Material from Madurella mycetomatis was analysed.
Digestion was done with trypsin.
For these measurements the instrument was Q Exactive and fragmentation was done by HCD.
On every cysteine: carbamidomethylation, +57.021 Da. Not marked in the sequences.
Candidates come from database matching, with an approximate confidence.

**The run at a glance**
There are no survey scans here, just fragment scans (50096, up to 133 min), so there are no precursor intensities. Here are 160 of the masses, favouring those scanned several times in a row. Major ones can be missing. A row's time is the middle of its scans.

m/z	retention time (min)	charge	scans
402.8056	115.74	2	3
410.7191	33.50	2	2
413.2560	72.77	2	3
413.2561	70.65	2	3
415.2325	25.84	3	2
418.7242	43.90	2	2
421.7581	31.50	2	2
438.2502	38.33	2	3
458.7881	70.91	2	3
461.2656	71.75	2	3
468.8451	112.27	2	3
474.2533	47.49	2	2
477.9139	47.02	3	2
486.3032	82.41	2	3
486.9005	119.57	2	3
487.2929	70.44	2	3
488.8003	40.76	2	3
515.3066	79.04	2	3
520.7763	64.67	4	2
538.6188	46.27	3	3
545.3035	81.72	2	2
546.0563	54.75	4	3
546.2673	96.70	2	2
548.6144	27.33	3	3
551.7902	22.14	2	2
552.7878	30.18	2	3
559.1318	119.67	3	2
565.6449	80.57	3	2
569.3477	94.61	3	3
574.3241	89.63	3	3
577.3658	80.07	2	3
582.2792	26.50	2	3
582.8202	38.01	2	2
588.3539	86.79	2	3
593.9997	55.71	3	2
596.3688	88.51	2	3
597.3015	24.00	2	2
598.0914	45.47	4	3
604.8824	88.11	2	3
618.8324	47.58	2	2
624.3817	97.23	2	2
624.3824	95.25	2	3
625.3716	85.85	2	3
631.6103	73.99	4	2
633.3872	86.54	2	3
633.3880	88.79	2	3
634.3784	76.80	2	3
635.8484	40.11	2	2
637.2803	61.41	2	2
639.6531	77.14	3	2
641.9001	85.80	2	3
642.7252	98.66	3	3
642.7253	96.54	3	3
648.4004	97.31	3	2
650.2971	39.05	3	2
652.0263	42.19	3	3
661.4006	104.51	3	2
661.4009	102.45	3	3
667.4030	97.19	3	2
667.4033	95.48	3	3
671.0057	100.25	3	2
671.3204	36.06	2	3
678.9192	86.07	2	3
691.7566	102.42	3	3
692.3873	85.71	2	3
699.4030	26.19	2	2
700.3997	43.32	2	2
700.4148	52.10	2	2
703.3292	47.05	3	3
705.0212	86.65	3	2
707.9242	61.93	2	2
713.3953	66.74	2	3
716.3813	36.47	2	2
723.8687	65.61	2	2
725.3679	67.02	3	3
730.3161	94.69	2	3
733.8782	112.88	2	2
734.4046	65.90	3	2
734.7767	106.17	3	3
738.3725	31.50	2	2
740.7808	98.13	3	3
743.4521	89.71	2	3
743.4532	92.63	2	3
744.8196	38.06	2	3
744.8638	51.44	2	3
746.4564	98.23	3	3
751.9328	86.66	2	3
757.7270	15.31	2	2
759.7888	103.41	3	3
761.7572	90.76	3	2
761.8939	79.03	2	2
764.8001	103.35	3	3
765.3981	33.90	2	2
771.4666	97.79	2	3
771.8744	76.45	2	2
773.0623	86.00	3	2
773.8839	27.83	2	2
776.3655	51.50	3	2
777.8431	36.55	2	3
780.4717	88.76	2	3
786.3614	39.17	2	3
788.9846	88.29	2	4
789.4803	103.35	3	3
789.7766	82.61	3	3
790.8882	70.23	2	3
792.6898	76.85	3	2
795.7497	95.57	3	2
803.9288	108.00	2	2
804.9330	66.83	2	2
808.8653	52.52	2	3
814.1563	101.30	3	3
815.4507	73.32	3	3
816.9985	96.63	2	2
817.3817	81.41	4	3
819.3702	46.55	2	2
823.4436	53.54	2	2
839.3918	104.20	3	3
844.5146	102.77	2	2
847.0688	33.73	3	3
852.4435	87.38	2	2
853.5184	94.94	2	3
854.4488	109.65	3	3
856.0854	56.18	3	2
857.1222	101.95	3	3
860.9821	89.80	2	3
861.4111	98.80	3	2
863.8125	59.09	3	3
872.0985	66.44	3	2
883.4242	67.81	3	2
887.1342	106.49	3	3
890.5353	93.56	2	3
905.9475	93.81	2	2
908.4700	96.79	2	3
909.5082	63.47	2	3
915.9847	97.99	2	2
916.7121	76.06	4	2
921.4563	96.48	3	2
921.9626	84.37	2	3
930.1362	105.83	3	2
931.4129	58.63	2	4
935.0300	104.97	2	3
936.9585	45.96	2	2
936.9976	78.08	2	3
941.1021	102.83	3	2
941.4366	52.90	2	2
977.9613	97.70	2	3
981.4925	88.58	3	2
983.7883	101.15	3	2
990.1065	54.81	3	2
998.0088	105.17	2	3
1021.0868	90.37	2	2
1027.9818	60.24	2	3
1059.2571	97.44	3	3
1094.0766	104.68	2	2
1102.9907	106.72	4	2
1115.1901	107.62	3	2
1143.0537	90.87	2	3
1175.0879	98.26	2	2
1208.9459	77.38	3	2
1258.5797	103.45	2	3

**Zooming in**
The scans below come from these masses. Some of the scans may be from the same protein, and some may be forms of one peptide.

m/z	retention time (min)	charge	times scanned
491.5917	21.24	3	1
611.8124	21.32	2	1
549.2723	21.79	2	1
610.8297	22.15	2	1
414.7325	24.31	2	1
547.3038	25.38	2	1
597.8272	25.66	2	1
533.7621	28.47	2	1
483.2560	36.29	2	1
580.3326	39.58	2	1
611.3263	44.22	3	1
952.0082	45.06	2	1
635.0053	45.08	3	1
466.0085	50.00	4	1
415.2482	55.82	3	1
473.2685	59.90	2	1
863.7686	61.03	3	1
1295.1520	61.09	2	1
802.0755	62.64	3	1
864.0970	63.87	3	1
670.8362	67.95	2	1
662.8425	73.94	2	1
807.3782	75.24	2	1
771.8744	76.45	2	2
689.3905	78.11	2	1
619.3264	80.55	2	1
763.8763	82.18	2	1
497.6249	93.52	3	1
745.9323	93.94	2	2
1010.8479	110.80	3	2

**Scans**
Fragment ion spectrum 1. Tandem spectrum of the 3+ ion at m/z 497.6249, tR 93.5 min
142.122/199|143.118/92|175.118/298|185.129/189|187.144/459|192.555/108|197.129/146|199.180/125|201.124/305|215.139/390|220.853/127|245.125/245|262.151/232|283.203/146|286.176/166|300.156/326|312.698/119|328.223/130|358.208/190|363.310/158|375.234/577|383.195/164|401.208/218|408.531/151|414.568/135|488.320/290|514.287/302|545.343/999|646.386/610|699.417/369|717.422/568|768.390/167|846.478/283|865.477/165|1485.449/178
Matches:
#1 ITLADIFATGIISR	secure
Source protein: Elongation factor 1-gamma 1 (MMYC01_204766, A0A175W7C5)
Matched peaks:
y1 175.118
int. LA 185.129
a2 187.144
b2-H2O 197.129
int. IS 201.124
b2 215.139
y2-NH3 245.125
y2 262.151
int. TLA 286.176
int. LAD 300.156
b3 328.223
y3-NH3 358.208
y3 375.234
y4 488.320
b5 514.287
y5 545.343
y6 646.386
y7-H2O 699.417
y7 717.422
y8-H2O 846.478

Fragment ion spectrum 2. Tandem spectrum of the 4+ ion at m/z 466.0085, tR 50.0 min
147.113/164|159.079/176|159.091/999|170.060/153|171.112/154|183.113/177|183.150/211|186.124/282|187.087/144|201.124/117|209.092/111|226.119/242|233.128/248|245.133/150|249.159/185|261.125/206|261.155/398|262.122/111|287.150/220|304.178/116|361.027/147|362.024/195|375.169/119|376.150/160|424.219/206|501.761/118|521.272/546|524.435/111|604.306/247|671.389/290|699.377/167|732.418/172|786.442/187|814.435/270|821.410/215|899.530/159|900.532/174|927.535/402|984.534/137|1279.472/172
Matches:
#1 LGGWFRPLLGKDPYNK	secure
Source protein: Elongation factor 1-gamma 1 (MMYC01_204766, A0A175W7C5)
Matched peaks:
y1 147.113
imm(W) 159.091
b2 171.112
int. GK 186.124
int. PY-CO 233.128
int. PY 261.125
y2 261.155
int. FR 304.178
int. PYN 375.169
int. DPY 376.150
y3 424.219
y4 521.272
b6-H2O 699.377
a7 786.442
b7 814.435
y7 821.410

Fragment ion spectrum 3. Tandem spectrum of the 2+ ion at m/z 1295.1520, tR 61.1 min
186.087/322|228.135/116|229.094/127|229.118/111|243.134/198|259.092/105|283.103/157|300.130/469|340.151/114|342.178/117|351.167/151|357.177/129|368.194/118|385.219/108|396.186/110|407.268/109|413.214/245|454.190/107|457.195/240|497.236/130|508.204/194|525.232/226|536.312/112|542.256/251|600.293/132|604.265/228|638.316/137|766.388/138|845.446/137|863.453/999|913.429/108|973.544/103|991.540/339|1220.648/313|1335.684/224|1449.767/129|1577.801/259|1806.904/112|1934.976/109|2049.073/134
Matches:
#1 ANNLELEEVEIDTQKPTEEFLK	secure
Source protein: Elongation factor 1-gamma 1 (MMYC01_204766, A0A175W7C5)
Matched peaks:
b2 186.087
int. NL 228.135
int. NN 229.094
int. EV 229.118
int. LE 243.134
int. EE 259.092
b3-NH3 283.103
b3 300.130
int. NNL 342.178
int. NLE 357.177
a4 385.219
b4-NH3 396.186
y3 407.268
b4 413.214
int. PTEE 457.195
b5-NH3 525.232
y4 536.312
b5 542.256
int. PTEEF 604.265
b6-NH3 638.316
y6 766.388
y7-H2O 845.446
y7 863.453
b8 913.429
y8-H2O 973.544
y8 991.540
y10 1220.648
y11 1335.684
y13 1577.801
b16-NH3 1806.904
y16 1934.976

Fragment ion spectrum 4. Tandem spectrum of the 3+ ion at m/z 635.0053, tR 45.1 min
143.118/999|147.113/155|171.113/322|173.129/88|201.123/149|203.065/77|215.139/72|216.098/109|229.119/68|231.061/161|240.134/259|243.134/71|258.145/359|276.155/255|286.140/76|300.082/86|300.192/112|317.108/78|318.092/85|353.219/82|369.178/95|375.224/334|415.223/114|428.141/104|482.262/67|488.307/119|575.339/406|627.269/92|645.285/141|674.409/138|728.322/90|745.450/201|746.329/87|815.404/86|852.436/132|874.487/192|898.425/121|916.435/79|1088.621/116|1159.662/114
Matches:
#1 AVDDSQKATLEAVSIVEK	secure
Source protein: Elongation factor 1-gamma 1 (MMYC01_204766, A0A175W7C5)
Matched peaks:
a2 143.118
y1 147.113
b2 171.113
int. SI-CO 173.129
int. SI 201.123
int. DS 203.065
int. TL 215.139
int. SQ 216.098
int. VE 229.119
int. DD 231.061
int. LE 243.134
a3 258.145
y2 276.155
b3 286.140
int. DDS-H2O 300.082
int. VSI 300.192
int. DDS 318.092
y3 375.224
y4 488.307
y5 575.339
y6 674.409
y7 745.450
y8 874.487
b9-H2O 898.425
b9 916.435
y10 1088.621
y11 1159.662

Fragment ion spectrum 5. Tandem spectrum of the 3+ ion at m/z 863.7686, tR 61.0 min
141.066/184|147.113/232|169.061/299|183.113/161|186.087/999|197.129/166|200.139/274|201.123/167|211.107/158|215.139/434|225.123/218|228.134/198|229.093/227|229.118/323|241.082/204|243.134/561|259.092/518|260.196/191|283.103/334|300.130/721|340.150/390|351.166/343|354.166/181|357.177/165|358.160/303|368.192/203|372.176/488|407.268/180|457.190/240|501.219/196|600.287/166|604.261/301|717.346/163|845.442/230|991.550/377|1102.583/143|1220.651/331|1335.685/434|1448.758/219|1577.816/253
The same neutral mass as scan 3, in a different charge state and at about the same time. Shared peaks include that scan's b2, b3, y3, y8, y10, y11 and y13.
Matches:
#1 ANNLELEEVEIDTQKPTEEFLK	probable
Source protein: Elongation factor 1-gamma 1 (MMYC01_204766, A0A175W7C5)
Matched peaks:
y1 147.113
b2-NH3 169.061
b2 186.087
int. NL-CO 200.139
int. EV-CO 201.123
int. EV-H2O 211.107
int. LE-CO 215.139
int. LE-H2O 225.123
int. NL 228.134
int. NN 229.093
int. EV 229.118
int. EE-H2O 241.082
int. LE 243.134
int. EE 259.092
y2 260.196
b3-NH3 283.103
b3 300.130
int. EEV-H2O 340.150
int. ELE-H2O 354.166
int. NLE 357.177
int. EEV 358.160
int. ELE 372.176
y3 407.268
int. PTEE 457.190
int. ELEE 501.219
int. PTEEF 604.261
int. PTEEFL 717.346
y7-H2O 845.442
y8 991.550
y9-NH3 1102.583
y10 1220.651
y11 1335.685
y12 1448.758
y13 1577.816

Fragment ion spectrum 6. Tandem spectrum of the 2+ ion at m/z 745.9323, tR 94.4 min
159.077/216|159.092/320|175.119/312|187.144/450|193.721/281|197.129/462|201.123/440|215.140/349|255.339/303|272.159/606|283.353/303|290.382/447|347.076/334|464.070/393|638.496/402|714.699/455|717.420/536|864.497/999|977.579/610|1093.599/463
Matches:
#1 ITLADIFATGIISR	probable
Source protein: Elongation factor 1-gamma 1 (MMYC01_204766, A0A175W7C5)
Matched peaks:
int. TG 159.077
y1 175.119
a2 187.144
b2-H2O 197.129
int. IS 201.123
b2 215.140
int. TGI 272.159
y8 864.497
y9 977.579

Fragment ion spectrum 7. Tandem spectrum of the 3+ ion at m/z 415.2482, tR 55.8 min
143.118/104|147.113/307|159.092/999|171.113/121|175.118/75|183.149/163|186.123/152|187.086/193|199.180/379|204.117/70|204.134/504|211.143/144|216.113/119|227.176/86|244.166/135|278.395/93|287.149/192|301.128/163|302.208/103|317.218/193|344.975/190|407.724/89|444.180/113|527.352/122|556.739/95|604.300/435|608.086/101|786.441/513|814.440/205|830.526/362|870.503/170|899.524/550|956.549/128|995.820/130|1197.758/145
Against scan 2, the neutral mass is about 617.28 Da lighter. Shared peaks include scan 2's b2, b7 and y1. Shifted by that mass: that scan's y7 to 204.134 (y2 here).
Matches:
#1 LGGWFRPLLGK	secure
Source protein: Elongation factor 1-gamma 1 (MMYC01_204766, A0A175W7C5)
Matched peaks:
a2 143.118
y1 147.113
imm(W) 159.092
b2 171.113
y2-H2O 186.123
y2 204.134
int. GGW 301.128
y3 317.218
b7 2+ 407.724
y5 527.352
a7 786.441
b7 814.440
y7 830.526

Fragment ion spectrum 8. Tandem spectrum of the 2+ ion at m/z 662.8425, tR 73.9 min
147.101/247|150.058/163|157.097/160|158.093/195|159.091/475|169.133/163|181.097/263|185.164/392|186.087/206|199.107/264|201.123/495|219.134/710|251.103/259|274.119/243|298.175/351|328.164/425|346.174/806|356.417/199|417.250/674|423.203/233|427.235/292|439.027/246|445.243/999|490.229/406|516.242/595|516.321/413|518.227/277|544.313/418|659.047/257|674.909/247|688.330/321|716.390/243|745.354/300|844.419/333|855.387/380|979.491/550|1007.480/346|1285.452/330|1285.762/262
Matches:
#1 VPTFVGADGYVLS	secure
Source protein: Elongation factor 1-gamma 1 (MMYC01_204766, A0A175W7C5)
Matched peaks:
a2 169.133
y2-H2O 201.123
y2 219.134
b3 298.175
int. PTF-H2O 328.164
int. PTF 346.174
a4 417.250
b4-H2O 427.235
b4 445.243
b5 544.313
b9 844.419
a10 979.491
b10 1007.480

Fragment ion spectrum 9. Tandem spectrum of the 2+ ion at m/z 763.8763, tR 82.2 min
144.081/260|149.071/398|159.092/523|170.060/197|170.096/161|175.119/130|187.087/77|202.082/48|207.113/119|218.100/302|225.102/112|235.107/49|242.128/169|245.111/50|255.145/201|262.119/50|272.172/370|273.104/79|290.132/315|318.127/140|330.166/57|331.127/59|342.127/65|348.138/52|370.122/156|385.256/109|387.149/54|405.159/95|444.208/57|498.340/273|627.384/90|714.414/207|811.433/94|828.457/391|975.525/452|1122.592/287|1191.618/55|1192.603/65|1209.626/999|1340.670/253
Matches:
#1 WMSFFNSELLPR	secure
Source protein: Elongation factor 1-gamma 1 (MMYC01_204766, A0A175W7C5)
Matched peaks:
imm(W) 159.092
y1 175.119
int. NS 202.082
int. SF-CO 207.113
int. SF 235.107
y2-NH3 255.145
int. FN 262.119
y2 272.172
a2 290.132
b2 318.127
int. SEL 330.166
int. NSE 331.127
y3 385.256
b3-H2O 387.149
b3 405.159
int. NSEL 444.208
y4 498.340
y5 627.384
y6 714.414
y7-NH3 811.433
y7 828.457
y8 975.525
y9 1122.592
y10-H2O 1191.618
y10-NH3 1192.603
y10 1209.626
y11 1340.670

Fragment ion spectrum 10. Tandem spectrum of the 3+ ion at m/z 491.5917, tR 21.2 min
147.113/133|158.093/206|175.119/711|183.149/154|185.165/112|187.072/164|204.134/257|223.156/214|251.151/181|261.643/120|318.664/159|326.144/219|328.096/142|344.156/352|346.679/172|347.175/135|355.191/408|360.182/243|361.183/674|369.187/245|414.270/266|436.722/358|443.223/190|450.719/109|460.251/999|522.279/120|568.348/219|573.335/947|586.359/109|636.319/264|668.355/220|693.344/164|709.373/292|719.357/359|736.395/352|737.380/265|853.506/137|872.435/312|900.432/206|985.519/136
Matches:
#1 HLRDNTYLVGER	secure
Source protein: Elongation factor 1-gamma 1 (MMYC01_204766, A0A175W7C5)
Matched peaks:
y1-NH3 158.093
y1 175.119
int. GE 187.072
a2 223.156
b2 251.151
b4 2+ 261.643
b5 2+ 318.664
y3-NH3 344.156
b6-H2O 2+ 360.182
y3 361.183
b6 2+ 369.187
y4-NH3 443.223
b7 2+ 450.719
y4 460.251
b4 522.279
y5 573.335
b5 636.319
y11 2+ 668.355
b6-H2O 719.357
y6 736.395
a7 872.435
b7 900.432

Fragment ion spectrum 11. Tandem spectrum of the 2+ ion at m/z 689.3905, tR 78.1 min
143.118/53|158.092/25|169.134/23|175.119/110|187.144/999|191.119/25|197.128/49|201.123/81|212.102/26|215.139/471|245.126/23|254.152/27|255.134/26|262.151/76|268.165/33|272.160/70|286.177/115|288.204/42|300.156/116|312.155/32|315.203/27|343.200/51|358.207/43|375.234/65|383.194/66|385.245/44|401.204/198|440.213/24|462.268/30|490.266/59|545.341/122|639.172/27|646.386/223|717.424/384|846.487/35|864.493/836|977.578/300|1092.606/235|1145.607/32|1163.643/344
Compared with scan 6, this peptide measures about 113.08 Da lighter. Recurring here: that scan's y1, y8 and y9.
Matches:
#1 TLADIFATGIISR	secure
Source protein: Elongation factor 1-gamma 1 (MMYC01_204766, A0A175W7C5)
Matched peaks:
y1-NH3 158.092
y1 175.119
a2 187.144
b2-H2O 197.128
int. IS 201.123
b2 215.139
y2-NH3 245.126
int. TGI-H2O 254.152
y2 262.151
b3-H2O 268.165
int. TGI 272.160
b3 286.177
int. LAD 300.156
int. ATGI 343.200
y3-NH3 358.207
y3 375.234
b4-H2O 383.194
int. TGII 385.245
b4 401.204
y5 545.341
y6 646.386
y7 717.424
y8-H2O 846.487
y8 864.493
y9 977.578
y10 1092.606
y11 1163.643

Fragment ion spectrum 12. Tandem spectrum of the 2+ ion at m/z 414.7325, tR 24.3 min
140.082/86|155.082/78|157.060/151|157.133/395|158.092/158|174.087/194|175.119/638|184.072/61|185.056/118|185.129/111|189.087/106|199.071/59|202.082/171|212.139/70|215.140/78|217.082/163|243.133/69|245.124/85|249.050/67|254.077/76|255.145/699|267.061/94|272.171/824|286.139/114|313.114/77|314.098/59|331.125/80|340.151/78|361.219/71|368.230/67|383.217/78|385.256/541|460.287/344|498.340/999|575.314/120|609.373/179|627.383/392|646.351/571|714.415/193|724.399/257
Compared with scan 9, the neutral mass is about 698.29 Da lighter. Recurring here: that scan's y1, y2, y3, y4, y5 and y6.
Matches:
#1 NSELLPR	secure
Source protein: Elongation factor 1-gamma 1 (MMYC01_204766, A0A175W7C5)
Matched peaks:
y1-NH3 158.092
a2 174.087
y1 175.119
b2-H2O 184.072
b2-NH3 185.056
int. SE-CO 189.087
int. SE-H2O 199.071
b2 202.082
int. EL-CO 215.140
int. SE 217.082
int. EL 243.133
y2-NH3 255.145
y2 272.171
b3-H2O 313.114
b3-NH3 314.098
b3 331.125
y3-NH3 368.230
y3 385.256
y4 498.340
y5-H2O 609.373
y5 627.383
y6 714.415

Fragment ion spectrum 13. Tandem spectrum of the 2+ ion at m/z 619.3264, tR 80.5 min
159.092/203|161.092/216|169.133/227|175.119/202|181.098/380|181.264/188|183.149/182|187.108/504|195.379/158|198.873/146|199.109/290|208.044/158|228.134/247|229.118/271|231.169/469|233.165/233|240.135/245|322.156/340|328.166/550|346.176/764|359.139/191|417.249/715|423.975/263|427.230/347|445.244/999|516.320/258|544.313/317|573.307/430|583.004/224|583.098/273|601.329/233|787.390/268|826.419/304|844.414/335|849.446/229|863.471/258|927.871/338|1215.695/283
Compared with scan 8, the neutral mass is about 87.03 Da lighter. The peaks in common include that scan's b4, b5 and b9.
Matches:
#1 VPTFVGADGYVL	secure
Source protein: Elongation factor 1-gamma 1 (MMYC01_204766, A0A175W7C5)
Matched peaks:
a2 169.133
int. VGA 228.134
y2 231.169
int. PTF-H2O 328.166
int. PTF 346.176
a4 417.249
b4-H2O 427.230
b4 445.244
b5 544.313
b6 601.329
b8 787.390
b9-H2O 826.419
b9 844.414

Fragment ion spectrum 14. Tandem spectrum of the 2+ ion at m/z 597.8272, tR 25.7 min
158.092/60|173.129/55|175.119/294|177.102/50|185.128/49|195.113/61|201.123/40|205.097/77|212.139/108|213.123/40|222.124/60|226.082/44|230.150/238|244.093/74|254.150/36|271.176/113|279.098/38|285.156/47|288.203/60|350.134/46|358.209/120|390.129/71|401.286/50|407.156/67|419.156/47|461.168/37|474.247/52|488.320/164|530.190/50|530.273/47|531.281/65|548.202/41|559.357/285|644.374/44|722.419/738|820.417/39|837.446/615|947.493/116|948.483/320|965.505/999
Matches:
#1 TKQDYASILR	secure
Source protein: Elongation factor 1-gamma 1 (MMYC01_204766, A0A175W7C5)
Matched peaks:
y1-NH3 158.092
int. SI-CO 173.129
y1 175.119
int. SI 201.123
b2-H2O 212.139
b2-NH3 213.123
b2 230.150
int. QD 244.093
y2-NH3 271.176
int. DY 279.098
y2 288.203
int. DYA 350.134
b3 358.209
y3 401.286
int. QDY 407.156
y8-H2O 2+ 474.247
y4 488.320
y5 559.357
y6 722.419
y7-NH3 820.417
y7 837.446
y8-H2O 947.493
y8-NH3 948.483
y8 965.505

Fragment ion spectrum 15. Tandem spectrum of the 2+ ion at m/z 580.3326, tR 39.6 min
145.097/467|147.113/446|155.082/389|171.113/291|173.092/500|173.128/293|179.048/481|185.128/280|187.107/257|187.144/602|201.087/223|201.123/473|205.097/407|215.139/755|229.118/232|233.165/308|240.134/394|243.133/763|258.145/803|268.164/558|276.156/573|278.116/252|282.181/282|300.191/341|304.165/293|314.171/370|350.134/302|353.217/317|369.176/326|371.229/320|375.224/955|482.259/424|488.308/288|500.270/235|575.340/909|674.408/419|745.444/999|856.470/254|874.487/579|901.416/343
Compared with scan 4, this peptide measures about 743.34 Da lighter. The peaks in common include scan 4's y1, y2, y3, y4, y5, y6, y7 and y8. Moved by the same mass: scan 4's b9 to 173.092 (b2 here).
Matches:
#1 ATLEAVSIVEK	secure
Source protein: Elongation factor 1-gamma 1 (MMYC01_204766, A0A175W7C5)
Matched peaks:
a2 145.097
y1 147.113
b2-H2O 155.082
int. AV 171.113
b2 173.092
int. SI-CO 173.128
int. VS 187.107
int. TL-CO 187.144
int. EA 201.087
int. SI 201.123
int. TL 215.139
int. VE 229.118
int. LE 243.133
y2-H2O 258.145
b3-H2O 268.164
y2 276.156
int. VSI-H2O 282.181
int. VSI 300.191
int. LEA 314.171
int. AVSI 371.229
y3 375.224
y4 488.308
y5 575.340
y6 674.408
y7 745.444
y8-H2O 856.470
y8 874.487

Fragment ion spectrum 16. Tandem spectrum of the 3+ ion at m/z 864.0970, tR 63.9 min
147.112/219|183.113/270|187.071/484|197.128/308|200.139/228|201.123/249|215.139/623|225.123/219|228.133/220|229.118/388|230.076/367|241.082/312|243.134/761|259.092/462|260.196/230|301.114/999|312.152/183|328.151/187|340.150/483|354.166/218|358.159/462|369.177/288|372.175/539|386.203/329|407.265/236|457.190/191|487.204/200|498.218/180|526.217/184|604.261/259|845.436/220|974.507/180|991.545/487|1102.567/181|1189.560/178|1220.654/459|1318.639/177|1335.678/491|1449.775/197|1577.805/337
Relative to scan 3, the neutral mass is about 0.98 Da heavier. Shared peaks include scan 3's y3, y8, y10, y11 and y13. Moved by the same mass: scan 3's b2 to 187.071, b3 to 301.114.
Matches:
#1 AN[+0.9840]NLELEEVEIDTQKPTEEFLK	probable
Source protein: Elongation factor 1-gamma 1 (MMYC01_204766, A0A175W7C5)
Matched peaks:
y1 147.112
b2 187.071
y2 260.196
b3 301.114
int. PTE 328.151
int. EEV-H2O 340.150
int. ELE-H2O 354.166
int. EEV 358.159
int. ELE 372.175
y3 407.265
int. PTEE 457.190
int. EEVE 487.204
b5-NH3 526.217
int. PTEEF 604.261
y7-H2O 845.436
y8 991.545
y10 1220.654
y11 1335.678
y13 1577.805

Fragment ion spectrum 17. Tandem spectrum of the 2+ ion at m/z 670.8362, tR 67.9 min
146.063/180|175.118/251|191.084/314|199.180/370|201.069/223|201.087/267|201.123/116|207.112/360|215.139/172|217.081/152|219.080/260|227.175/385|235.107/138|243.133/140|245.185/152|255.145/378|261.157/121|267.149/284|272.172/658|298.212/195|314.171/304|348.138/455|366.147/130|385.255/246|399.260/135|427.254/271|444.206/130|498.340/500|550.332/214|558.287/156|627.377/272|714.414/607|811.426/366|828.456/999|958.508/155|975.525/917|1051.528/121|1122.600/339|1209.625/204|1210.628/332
Compared with scan 9, the neutral mass is about 186.08 Da lighter. Shared peaks include scan 9's y3, y4, y5, y6, y7, y8, y9 and y10. Moved by the same mass: scan 9's b3 to 219.080 (b2 here).
Matches:
#1 MSFFNSELLPR	secure
Source protein: Elongation factor 1-gamma 1 (MMYC01_204766, A0A175W7C5)
Matched peaks:
y1 175.118
a2 191.084
int. LL-CO 199.180
b2-H2O 201.069
int. SF-CO 207.112
int. EL-CO 215.139
int. SE 217.081
b2 219.080
int. LL 227.175
int. SF 235.107
int. EL 243.133
y2-NH3 255.145
y2 272.172
b3-H2O 348.138
b3 366.147
y3 385.255
int. NSEL 444.206
y4 498.340
y5 627.377
y6 714.414
y7-NH3 811.426
y7 828.456
y8 975.525
y9 1122.600
y10 1209.625

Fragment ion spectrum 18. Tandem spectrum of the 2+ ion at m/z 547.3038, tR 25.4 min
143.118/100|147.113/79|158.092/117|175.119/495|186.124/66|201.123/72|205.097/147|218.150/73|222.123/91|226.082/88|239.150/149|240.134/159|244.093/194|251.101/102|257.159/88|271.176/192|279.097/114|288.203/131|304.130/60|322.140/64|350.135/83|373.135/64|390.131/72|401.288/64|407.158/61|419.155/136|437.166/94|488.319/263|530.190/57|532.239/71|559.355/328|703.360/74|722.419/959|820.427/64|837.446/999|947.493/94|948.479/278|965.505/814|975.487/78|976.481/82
Against scan 14, the neutral mass is about 101.05 Da lighter. The peaks in common include scan 14's y1, y2, y3, y4, y5, y6, y7 and y8. Moved by the same mass: scan 14's b3 to 257.159 (b2 here).
Matches:
#1 KQDYASILR	secure
Source protein: Elongation factor 1-gamma 1 (MMYC01_204766, A0A175W7C5)
Matched peaks:
y1-NH3 158.092
y1 175.119
int. SI 201.123
b2-H2O 239.150
b2-NH3 240.134
int. QD 244.093
int. DY-CO 251.101
b2 257.159
y2-NH3 271.176
int. DY 279.097
y2 288.203
int. YAS-H2O 304.130
int. YAS 322.140
int. DYA 350.135
y3 401.288
int. QDY 407.158
int. DYAS 437.166
y4 488.319
y5 559.355
y6 722.419
y7-NH3 820.427
y7 837.446
y8-H2O 947.493
y8-NH3 948.479
y8 965.505

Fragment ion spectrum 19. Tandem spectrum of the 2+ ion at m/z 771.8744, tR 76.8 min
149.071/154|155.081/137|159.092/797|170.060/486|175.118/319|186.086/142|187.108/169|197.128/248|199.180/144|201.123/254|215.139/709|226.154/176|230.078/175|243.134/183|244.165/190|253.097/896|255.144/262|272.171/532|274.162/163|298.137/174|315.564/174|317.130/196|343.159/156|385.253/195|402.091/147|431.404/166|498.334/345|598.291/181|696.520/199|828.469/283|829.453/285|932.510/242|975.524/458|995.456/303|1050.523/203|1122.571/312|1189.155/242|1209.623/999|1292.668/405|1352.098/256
Compared with scan 9, this peptide measures about 16.00 Da heavier. The peaks in common include that scan's y1, y2, y3, y4, y8 and y10.
Matches:
#1 WM[+15.9949]SFFNSELLPR	secure
Source protein: Elongation factor 1-gamma 1 (MMYC01_204766, A0A175W7C5)
Matched peaks:
imm(W) 159.092
y1 175.118
y2-NH3 255.144
y2 272.171
y3 385.253
y4 498.334
y8 975.524
y10 1209.623
y11-CH4SO 1292.668

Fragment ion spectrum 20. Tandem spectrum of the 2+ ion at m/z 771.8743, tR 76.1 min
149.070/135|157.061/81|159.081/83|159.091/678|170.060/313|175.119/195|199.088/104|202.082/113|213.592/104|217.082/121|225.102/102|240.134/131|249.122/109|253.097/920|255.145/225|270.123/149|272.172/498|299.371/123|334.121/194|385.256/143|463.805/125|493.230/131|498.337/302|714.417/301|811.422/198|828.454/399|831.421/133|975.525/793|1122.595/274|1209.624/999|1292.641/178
The same precursor as scan 19. Recurring here: that scan's y1, y2, y3, y4, y8 and y10.
Matches:
#1 WM[+15.9949]SFFNSELLPR	secure
Source protein: Elongation factor 1-gamma 1 (MMYC01_204766, A0A175W7C5)
Matched peaks:
imm(W) 159.091
y1 175.119
int. NS 202.082
int. SE 217.082
y2-NH3 255.145
b2-CH4SO 270.123
y2 272.172
b2 334.121
y3 385.256
y4 498.337
y6 714.417
y7-NH3 811.422
y7 828.454
y8 975.525
y9 1122.595
y10 1209.624

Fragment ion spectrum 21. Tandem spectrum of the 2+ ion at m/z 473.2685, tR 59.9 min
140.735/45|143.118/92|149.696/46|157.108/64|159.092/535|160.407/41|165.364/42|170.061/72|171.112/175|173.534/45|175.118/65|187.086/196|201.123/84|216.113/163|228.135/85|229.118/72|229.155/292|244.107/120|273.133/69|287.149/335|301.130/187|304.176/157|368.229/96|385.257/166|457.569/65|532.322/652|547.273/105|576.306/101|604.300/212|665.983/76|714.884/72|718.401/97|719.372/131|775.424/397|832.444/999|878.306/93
Compared with scan 7, the neutral mass is about 298.20 Da lighter. Recurring here: scan 7's b2. Shifted by that mass: scan 7's y5 to 229.155 (y2 here), y7 to 532.322 (y4 here).
Matches:
#1 LGGWFRPL	secure
Source protein: Elongation factor 1-gamma 1 (MMYC01_204766, A0A175W7C5)
Matched peaks:
a2 143.118
imm(W) 159.092
b2 171.112
int. GW-CO 216.113
b3 228.135
y2 229.155
int. GW 244.107
int. GGW 301.130
int. FR 304.176
y3-NH3 368.229
y3 385.257
y4 532.322
int. GWFR 547.273
y5 718.401
y6 775.424
y7 832.444

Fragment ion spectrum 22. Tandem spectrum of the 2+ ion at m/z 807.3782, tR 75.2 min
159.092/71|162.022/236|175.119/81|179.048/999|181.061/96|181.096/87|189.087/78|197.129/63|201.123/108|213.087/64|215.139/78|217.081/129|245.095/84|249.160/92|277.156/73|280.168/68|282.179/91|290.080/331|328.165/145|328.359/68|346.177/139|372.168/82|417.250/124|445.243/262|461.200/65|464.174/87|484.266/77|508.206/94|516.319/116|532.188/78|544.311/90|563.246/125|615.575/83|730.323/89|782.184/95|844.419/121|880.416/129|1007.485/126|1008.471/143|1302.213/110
Relative to scan 8, the neutral mass is about 289.07 Da heavier. The peaks in common include that scan's b4, b5, b9 and b10. Moved by the same mass: that scan's y2 to 508.206 (y4 here).
Matches:
#1 VPTFVGADGYVLSEC	secure
Source protein: Elongation factor 1-gamma 1 (MMYC01_204766, A0A175W7C5)
Matched peaks:
y1 179.048
int. SE-CO 189.087
b2 197.129
int. LS 201.123
int. SE 217.081
b3-H2O 280.168
y2-H2O 290.080
int. PTF-H2O 328.165
int. PTF 346.177
a4 417.250
b4 445.243
y4 508.206
a5 516.319
b5 544.311
b9 844.419
b10 1007.485

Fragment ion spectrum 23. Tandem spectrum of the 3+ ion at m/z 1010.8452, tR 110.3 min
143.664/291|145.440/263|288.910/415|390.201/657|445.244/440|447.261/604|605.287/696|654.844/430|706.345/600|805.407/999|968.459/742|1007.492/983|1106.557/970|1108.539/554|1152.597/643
Matches:
#1 VPTFVGADGYVLSECIAVAIYVTSQNEK	probable
Source protein: Elongation factor 1-gamma 1 (MMYC01_204766, A0A175W7C5)
Matched peaks:
y3 390.201
b4 445.244
int. VAIY 447.261
y5 605.287
y6 706.345
y7 805.407
y8 968.459
b10 1007.492
b11 1106.557
y10 1152.597

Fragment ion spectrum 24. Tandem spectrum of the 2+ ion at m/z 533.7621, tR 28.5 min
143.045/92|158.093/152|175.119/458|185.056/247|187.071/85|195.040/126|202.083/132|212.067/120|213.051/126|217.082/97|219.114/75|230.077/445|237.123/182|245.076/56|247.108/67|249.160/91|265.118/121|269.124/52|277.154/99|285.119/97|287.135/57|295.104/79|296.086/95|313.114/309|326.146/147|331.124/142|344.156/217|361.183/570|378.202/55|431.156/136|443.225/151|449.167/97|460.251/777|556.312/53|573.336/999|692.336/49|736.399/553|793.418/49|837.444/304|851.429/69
Compared with scan 10, the neutral mass is about 406.24 Da lighter. The peaks in common include scan 10's y1, y3, y4, y5 and y6. Shifted by that mass: scan 10's b5 to 230.077 (b2 here).
Matches:
#1 DNTYLVGER	secure
Source protein: Elongation factor 1-gamma 1 (MMYC01_204766, A0A175W7C5)
Matched peaks:
y1-NH3 158.093
y1 175.119
int. GE 187.071
a2 202.083
b2-H2O 212.067
b2-NH3 213.051
b2 230.077
int. TY-CO 237.123
int. TY-H2O 247.108
int. YL-CO 249.160
int. TY 265.118
int. YL 277.154
y2-NH3 287.135
b3-H2O 313.114
b3 331.124
y3-NH3 344.156
y3 361.183
int. TYL 378.202
y4-NH3 443.225
y4 460.251
y5-NH3 556.312
y5 573.336
y6 736.399
y7 837.444

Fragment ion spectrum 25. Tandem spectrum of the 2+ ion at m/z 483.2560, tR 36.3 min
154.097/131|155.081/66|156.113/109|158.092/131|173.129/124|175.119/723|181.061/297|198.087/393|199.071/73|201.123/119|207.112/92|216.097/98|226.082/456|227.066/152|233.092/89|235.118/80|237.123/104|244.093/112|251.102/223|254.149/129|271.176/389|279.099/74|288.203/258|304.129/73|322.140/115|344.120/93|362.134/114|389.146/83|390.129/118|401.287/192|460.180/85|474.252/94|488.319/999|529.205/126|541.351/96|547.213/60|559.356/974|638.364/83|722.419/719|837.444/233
Against scan 18, this peptide measures about 128.10 Da lighter. The peaks in common include that scan's y1, y2, y3, y4, y5, y6 and y7.
Matches:
#1 QDYASILR	secure
Source protein: Elongation factor 1-gamma 1 (MMYC01_204766, A0A175W7C5)
Matched peaks:
y1-NH3 158.092
int. SI-CO 173.129
y1 175.119
int. SI 201.123
a2 216.097
b2-H2O 226.082
b2-NH3 227.066
b2 244.093
int. DY-CO 251.102
y2-NH3 271.176
int. DY 279.099
y2 288.203
int. YAS-H2O 304.129
int. YAS 322.140
b3-H2O 389.146
b3-NH3 390.129
y3 401.287
b4-H2O 460.180
p-H2O 2+ 474.252
y4 488.319
y5-H2O 541.351
b5-H2O 547.213
y5 559.356
y6 722.419
y7 837.444

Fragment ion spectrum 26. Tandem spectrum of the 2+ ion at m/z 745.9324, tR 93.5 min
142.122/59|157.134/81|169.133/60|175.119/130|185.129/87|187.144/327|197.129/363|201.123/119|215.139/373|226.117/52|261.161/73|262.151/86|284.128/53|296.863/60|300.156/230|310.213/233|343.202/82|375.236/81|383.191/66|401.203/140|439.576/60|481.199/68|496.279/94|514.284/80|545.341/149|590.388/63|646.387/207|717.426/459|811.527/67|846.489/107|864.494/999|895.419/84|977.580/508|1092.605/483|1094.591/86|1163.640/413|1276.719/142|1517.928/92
Same precursor as scan 6. The peaks in common include scan 6's b2, y1, y8 and y9.
Matches:
#1 ITLADIFATGIISR	secure
Source protein: Elongation factor 1-gamma 1 (MMYC01_204766, A0A175W7C5)
Matched peaks:
int. LA-CO 157.134
y1 175.119
int. LA 185.129
a2 187.144
b2-H2O 197.129
int. IS 201.123
b2 215.139
int. IF 261.161
y2 262.151
int. LAD 300.156
b3-H2O 310.213
y3 375.236
int. TLAD 401.203
b5-H2O 496.279
b5 514.284
y5 545.341
y6 646.387
y7 717.426
y8-H2O 846.489
y8 864.494
y9 977.580
y10 1092.605
y11 1163.640
y12 1276.719

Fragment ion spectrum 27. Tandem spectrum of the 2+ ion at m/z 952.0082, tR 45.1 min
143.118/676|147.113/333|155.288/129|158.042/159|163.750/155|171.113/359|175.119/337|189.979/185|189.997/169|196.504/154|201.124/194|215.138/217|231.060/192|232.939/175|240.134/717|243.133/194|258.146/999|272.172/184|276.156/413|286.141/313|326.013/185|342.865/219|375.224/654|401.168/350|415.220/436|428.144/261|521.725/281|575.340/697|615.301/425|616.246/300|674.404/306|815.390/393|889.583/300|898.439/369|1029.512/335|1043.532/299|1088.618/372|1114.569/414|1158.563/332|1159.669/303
Same neutral mass as scan 4, in a different charge state and at about the same time. Shared peaks include that scan's b3, y1, y2, y3, y5, y6, y10 and y11.
Matches:
#1 AVDDSQKATLEAVSIVEK	secure
Source protein: Elongation factor 1-gamma 1 (MMYC01_204766, A0A175W7C5)
Matched peaks:
a2 143.118
y1 147.113
b2 171.113
int. SI 201.124
int. TL 215.138
int. DD 231.060
int. LE 243.133
a3 258.146
y2 276.156
b3 286.141
y3 375.224
b4 401.168
int. ATLE 415.220
y5 575.340
b12 2+ 615.301
y6 674.404
b8 815.390
b9-H2O 898.439
b10 1029.512
y10 1088.618
b11 1158.563
y11 1159.669

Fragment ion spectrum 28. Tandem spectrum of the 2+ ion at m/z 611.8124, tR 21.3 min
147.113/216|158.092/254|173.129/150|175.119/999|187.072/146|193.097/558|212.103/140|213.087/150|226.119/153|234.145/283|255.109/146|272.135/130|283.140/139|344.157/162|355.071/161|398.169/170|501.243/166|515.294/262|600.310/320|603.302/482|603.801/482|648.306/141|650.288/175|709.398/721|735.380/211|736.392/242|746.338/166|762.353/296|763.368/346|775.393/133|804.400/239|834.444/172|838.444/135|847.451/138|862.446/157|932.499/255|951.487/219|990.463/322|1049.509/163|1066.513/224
Relative to scan 10, this peptide measures about 250.14 Da lighter. The peaks in common include that scan's y1 and y6. Shifted by that mass: that scan's b4 to 272.135 (b2 here), b7 to 650.288 (b5 here).
Matches:
#1 RDNTYLVGER	secure
Source protein: Elongation factor 1-gamma 1 (MMYC01_204766, A0A175W7C5)
Matched peaks:
y1-NH3 158.092
y1 175.119
b2-NH3 255.109
b2 272.135
y3-NH3 344.157
p-NH3 2+ 603.302
p-NH3 2+ iso1 603.801
b5 650.288
a6 735.380
y6 736.392
b6-NH3 746.338
b6 763.368
a7 834.444
b7 862.446
y8 951.487
y9 1066.513

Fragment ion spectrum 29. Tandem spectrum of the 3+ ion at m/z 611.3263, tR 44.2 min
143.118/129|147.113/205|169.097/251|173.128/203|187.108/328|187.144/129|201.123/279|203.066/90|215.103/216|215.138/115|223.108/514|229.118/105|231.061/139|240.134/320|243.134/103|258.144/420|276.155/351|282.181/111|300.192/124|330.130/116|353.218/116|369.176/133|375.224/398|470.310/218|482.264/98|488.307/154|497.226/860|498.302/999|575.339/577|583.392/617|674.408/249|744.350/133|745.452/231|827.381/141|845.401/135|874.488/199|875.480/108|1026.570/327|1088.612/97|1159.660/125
Relative to scan 4, the neutral mass is about 71.04 Da lighter. The peaks in common include scan 4's y3, y4, y5, y6, y7, y8, y10 and y11. Shifted by that mass: that scan's b3 to 215.103 (b2 here), b9 to 845.401 (b8 here).
Matches:
#1 VDDSQKATLEAVSIVEK	secure
Source protein: Elongation factor 1-gamma 1 (MMYC01_204766, A0A175W7C5)
Matched peaks:
y1 147.113
int. SI-CO 173.128
a2 187.108
int. TL-CO 187.144
int. SI 201.123
int. DS 203.066
b2 215.103
int. TL 215.138
int. VE 229.118
int. DD 231.061
int. LE 243.134
y2-H2O 258.144
y2 276.155
int. VSI-H2O 282.181
int. VSI 300.192
b3 330.130
y3 375.224
y4 488.307
y5 575.339
y6 674.408
b7 744.350
y7 745.452
b8-H2O 827.381
b8 845.401
y8 874.488
y10 1088.612
y11 1159.660

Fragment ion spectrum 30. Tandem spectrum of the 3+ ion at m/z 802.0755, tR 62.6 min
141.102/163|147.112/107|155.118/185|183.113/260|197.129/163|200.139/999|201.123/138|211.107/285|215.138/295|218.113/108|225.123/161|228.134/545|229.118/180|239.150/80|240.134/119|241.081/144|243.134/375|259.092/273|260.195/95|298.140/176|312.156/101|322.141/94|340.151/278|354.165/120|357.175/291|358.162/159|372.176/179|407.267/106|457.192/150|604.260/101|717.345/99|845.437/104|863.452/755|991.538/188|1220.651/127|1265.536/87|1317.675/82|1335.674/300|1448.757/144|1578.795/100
Relative to scan 5, this peptide measures about 185.08 Da lighter. The peaks in common include that scan's y1, y2, y3, y8, y10, y11 and y12.
Matches:
#1 NLELEEVEIDTQKPTEEFLK	secure
Source protein: Elongation factor 1-gamma 1 (MMYC01_204766, A0A175W7C5)
Matched peaks:
y1 147.112
a2 200.139
int. EV-CO 201.123
b2-NH3 211.107
int. LE-CO 215.138
int. LE-H2O 225.123
b2 228.134
int. EV 229.118
int. EE-H2O 241.081
int. LE 243.134
int. EE 259.092
y2 260.195
b3-NH3 340.151
int. ELE-H2O 354.165
b3 357.175
int. EEV 358.162
int. ELE 372.176
y3 407.267
int. PTEE 457.192
int. PTEEF 604.260
int. PTEEFL 717.345
y7-H2O 845.437
y7 863.452
y8 991.538
y10 1220.651
y11-H2O 1317.675
y11 1335.674
y12 1448.757

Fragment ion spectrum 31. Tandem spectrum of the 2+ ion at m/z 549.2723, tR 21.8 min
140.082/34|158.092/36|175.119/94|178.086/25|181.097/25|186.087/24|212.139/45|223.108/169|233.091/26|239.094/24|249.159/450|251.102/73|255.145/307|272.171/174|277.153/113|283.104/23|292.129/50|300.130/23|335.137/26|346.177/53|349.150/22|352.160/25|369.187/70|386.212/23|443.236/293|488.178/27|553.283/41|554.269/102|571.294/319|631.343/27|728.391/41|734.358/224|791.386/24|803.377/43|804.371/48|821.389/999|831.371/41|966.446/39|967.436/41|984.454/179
Matches:
#1 LYSYQGNPR	secure
Source protein: Elongation factor 1-gamma 1 (MMYC01_204766, A0A175W7C5)
Matched peaks:
y1-NH3 158.092
y1 175.119
int. QG 186.087
int. YS-CO 223.108
int. YS-H2O 233.091
a2 249.159
int. YS 251.102
y2-NH3 255.145
y2 272.171
b2 277.153
int. YQ 292.129
int. QGN 300.130
b3-H2O 346.177
int. YQG 349.150
y3-NH3 369.187
y3 386.212
y4 443.236
y5-NH3 554.269
y5 571.294
y6 734.358
y7-H2O 803.377
y7 821.389
y8-H2O 966.446
y8 984.454

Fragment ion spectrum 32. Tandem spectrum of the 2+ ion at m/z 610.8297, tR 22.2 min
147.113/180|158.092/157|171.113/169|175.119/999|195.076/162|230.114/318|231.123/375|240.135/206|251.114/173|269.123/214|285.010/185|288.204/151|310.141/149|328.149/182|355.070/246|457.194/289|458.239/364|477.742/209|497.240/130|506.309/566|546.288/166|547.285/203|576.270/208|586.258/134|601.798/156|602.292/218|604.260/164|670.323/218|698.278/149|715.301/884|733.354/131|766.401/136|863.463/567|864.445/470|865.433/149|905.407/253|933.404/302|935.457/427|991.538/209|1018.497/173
Against scan 30, the neutral mass is about 1183.56 Da lighter. The peaks in common include that scan's y1, y7 and y8.
Matches:
#1 TQKPTEEFLK	uncertain
Source protein: Elongation factor 1-gamma 1 (MMYC01_204766, A0A175W7C5), if the peptide is right
Matched peaks:
y1 147.113
b2 230.114
y6 766.401
y7 863.463
y8 991.538

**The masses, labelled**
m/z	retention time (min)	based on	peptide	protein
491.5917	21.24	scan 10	HLRDNTYLVGER	Elongation factor 1-gamma 1 (A0A175W7C5)
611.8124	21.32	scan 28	RDNTYLVGER	Elongation factor 1-gamma 1 (A0A175W7C5)
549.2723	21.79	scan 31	LYSYQGNPR	Elongation factor 1-gamma 1 (A0A175W7C5)
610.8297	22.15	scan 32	TQKPTEEFLK (uncertain)	Elongation factor 1-gamma 1 (A0A175W7C5), if the peptide is right
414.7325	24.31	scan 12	NSELLPR	Elongation factor 1-gamma 1 (A0A175W7C5)
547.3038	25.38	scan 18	KQDYASILR	Elongation factor 1-gamma 1 (A0A175W7C5)
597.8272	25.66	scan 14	TKQDYASILR	Elongation factor 1-gamma 1 (A0A175W7C5)
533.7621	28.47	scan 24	DNTYLVGER	Elongation factor 1-gamma 1 (A0A175W7C5)
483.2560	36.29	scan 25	QDYASILR	Elongation factor 1-gamma 1 (A0A175W7C5)
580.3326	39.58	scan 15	ATLEAVSIVEK	Elongation factor 1-gamma 1 (A0A175W7C5)
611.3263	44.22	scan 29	VDDSQKATLEAVSIVEK	Elongation factor 1-gamma 1 (A0A175W7C5)
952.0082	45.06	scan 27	AVDDSQKATLEAVSIVEK	Elongation factor 1-gamma 1 (A0A175W7C5)
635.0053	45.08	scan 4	AVDDSQKATLEAVSIVEK	Elongation factor 1-gamma 1 (A0A175W7C5)
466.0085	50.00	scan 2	LGGWFRPLLGKDPYNK	Elongation factor 1-gamma 1 (A0A175W7C5)
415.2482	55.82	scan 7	LGGWFRPLLGK	Elongation factor 1-gamma 1 (A0A175W7C5)
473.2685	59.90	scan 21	LGGWFRPL	Elongation factor 1-gamma 1 (A0A175W7C5)
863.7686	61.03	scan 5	ANNLELEEVEIDTQKPTEEFLK	Elongation factor 1-gamma 1 (A0A175W7C5)
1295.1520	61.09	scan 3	ANNLELEEVEIDTQKPTEEFLK	Elongation factor 1-gamma 1 (A0A175W7C5)
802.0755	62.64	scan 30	NLELEEVEIDTQKPTEEFLK	Elongation factor 1-gamma 1 (A0A175W7C5)
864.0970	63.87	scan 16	AN[+0.9840]NLELEEVEIDTQKPTEEFLK	Elongation factor 1-gamma 1 (A0A175W7C5)
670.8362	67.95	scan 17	MSFFNSELLPR	Elongation factor 1-gamma 1 (A0A175W7C5)
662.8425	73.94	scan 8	VPTFVGADGYVLS	Elongation factor 1-gamma 1 (A0A175W7C5)
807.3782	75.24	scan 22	VPTFVGADGYVLSEC	Elongation factor 1-gamma 1 (A0A175W7C5)
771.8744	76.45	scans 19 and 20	WM[+15.9949]SFFNSELLPR	Elongation factor 1-gamma 1 (A0A175W7C5)
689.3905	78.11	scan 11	TLADIFATGIISR	Elongation factor 1-gamma 1 (A0A175W7C5)
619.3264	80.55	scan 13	VPTFVGADGYVL	Elongation factor 1-gamma 1 (A0A175W7C5)
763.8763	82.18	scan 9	WMSFFNSELLPR	Elongation factor 1-gamma 1 (A0A175W7C5)
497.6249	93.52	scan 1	ITLADIFATGIISR	Elongation factor 1-gamma 1 (A0A175W7C5)
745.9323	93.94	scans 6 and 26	ITLADIFATGIISR	Elongation factor 1-gamma 1 (A0A175W7C5)
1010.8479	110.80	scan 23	VPTFVGADGYVLSECIAVAIYVTSQNEK	Elongation factor 1-gamma 1 (A0A175W7C5)

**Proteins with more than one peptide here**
- Scans 1, 2, 3, 4, 5, 6, 7, 8, 9, 10, 11, 12, 13, 14, 15, 16, 17, 18, 19, 20, 21, 22, 23, 24, 25, 26, 27, 28, 29, 30 and 31: 24 peptides of Elongation factor 1-gamma 1 (MMYC01_204766, A0A175W7C5). These scans cover residues 6-14, 24-45, 52-79, 86-123 and 125-168 of its 407 residues. Scan 32 may belong here too.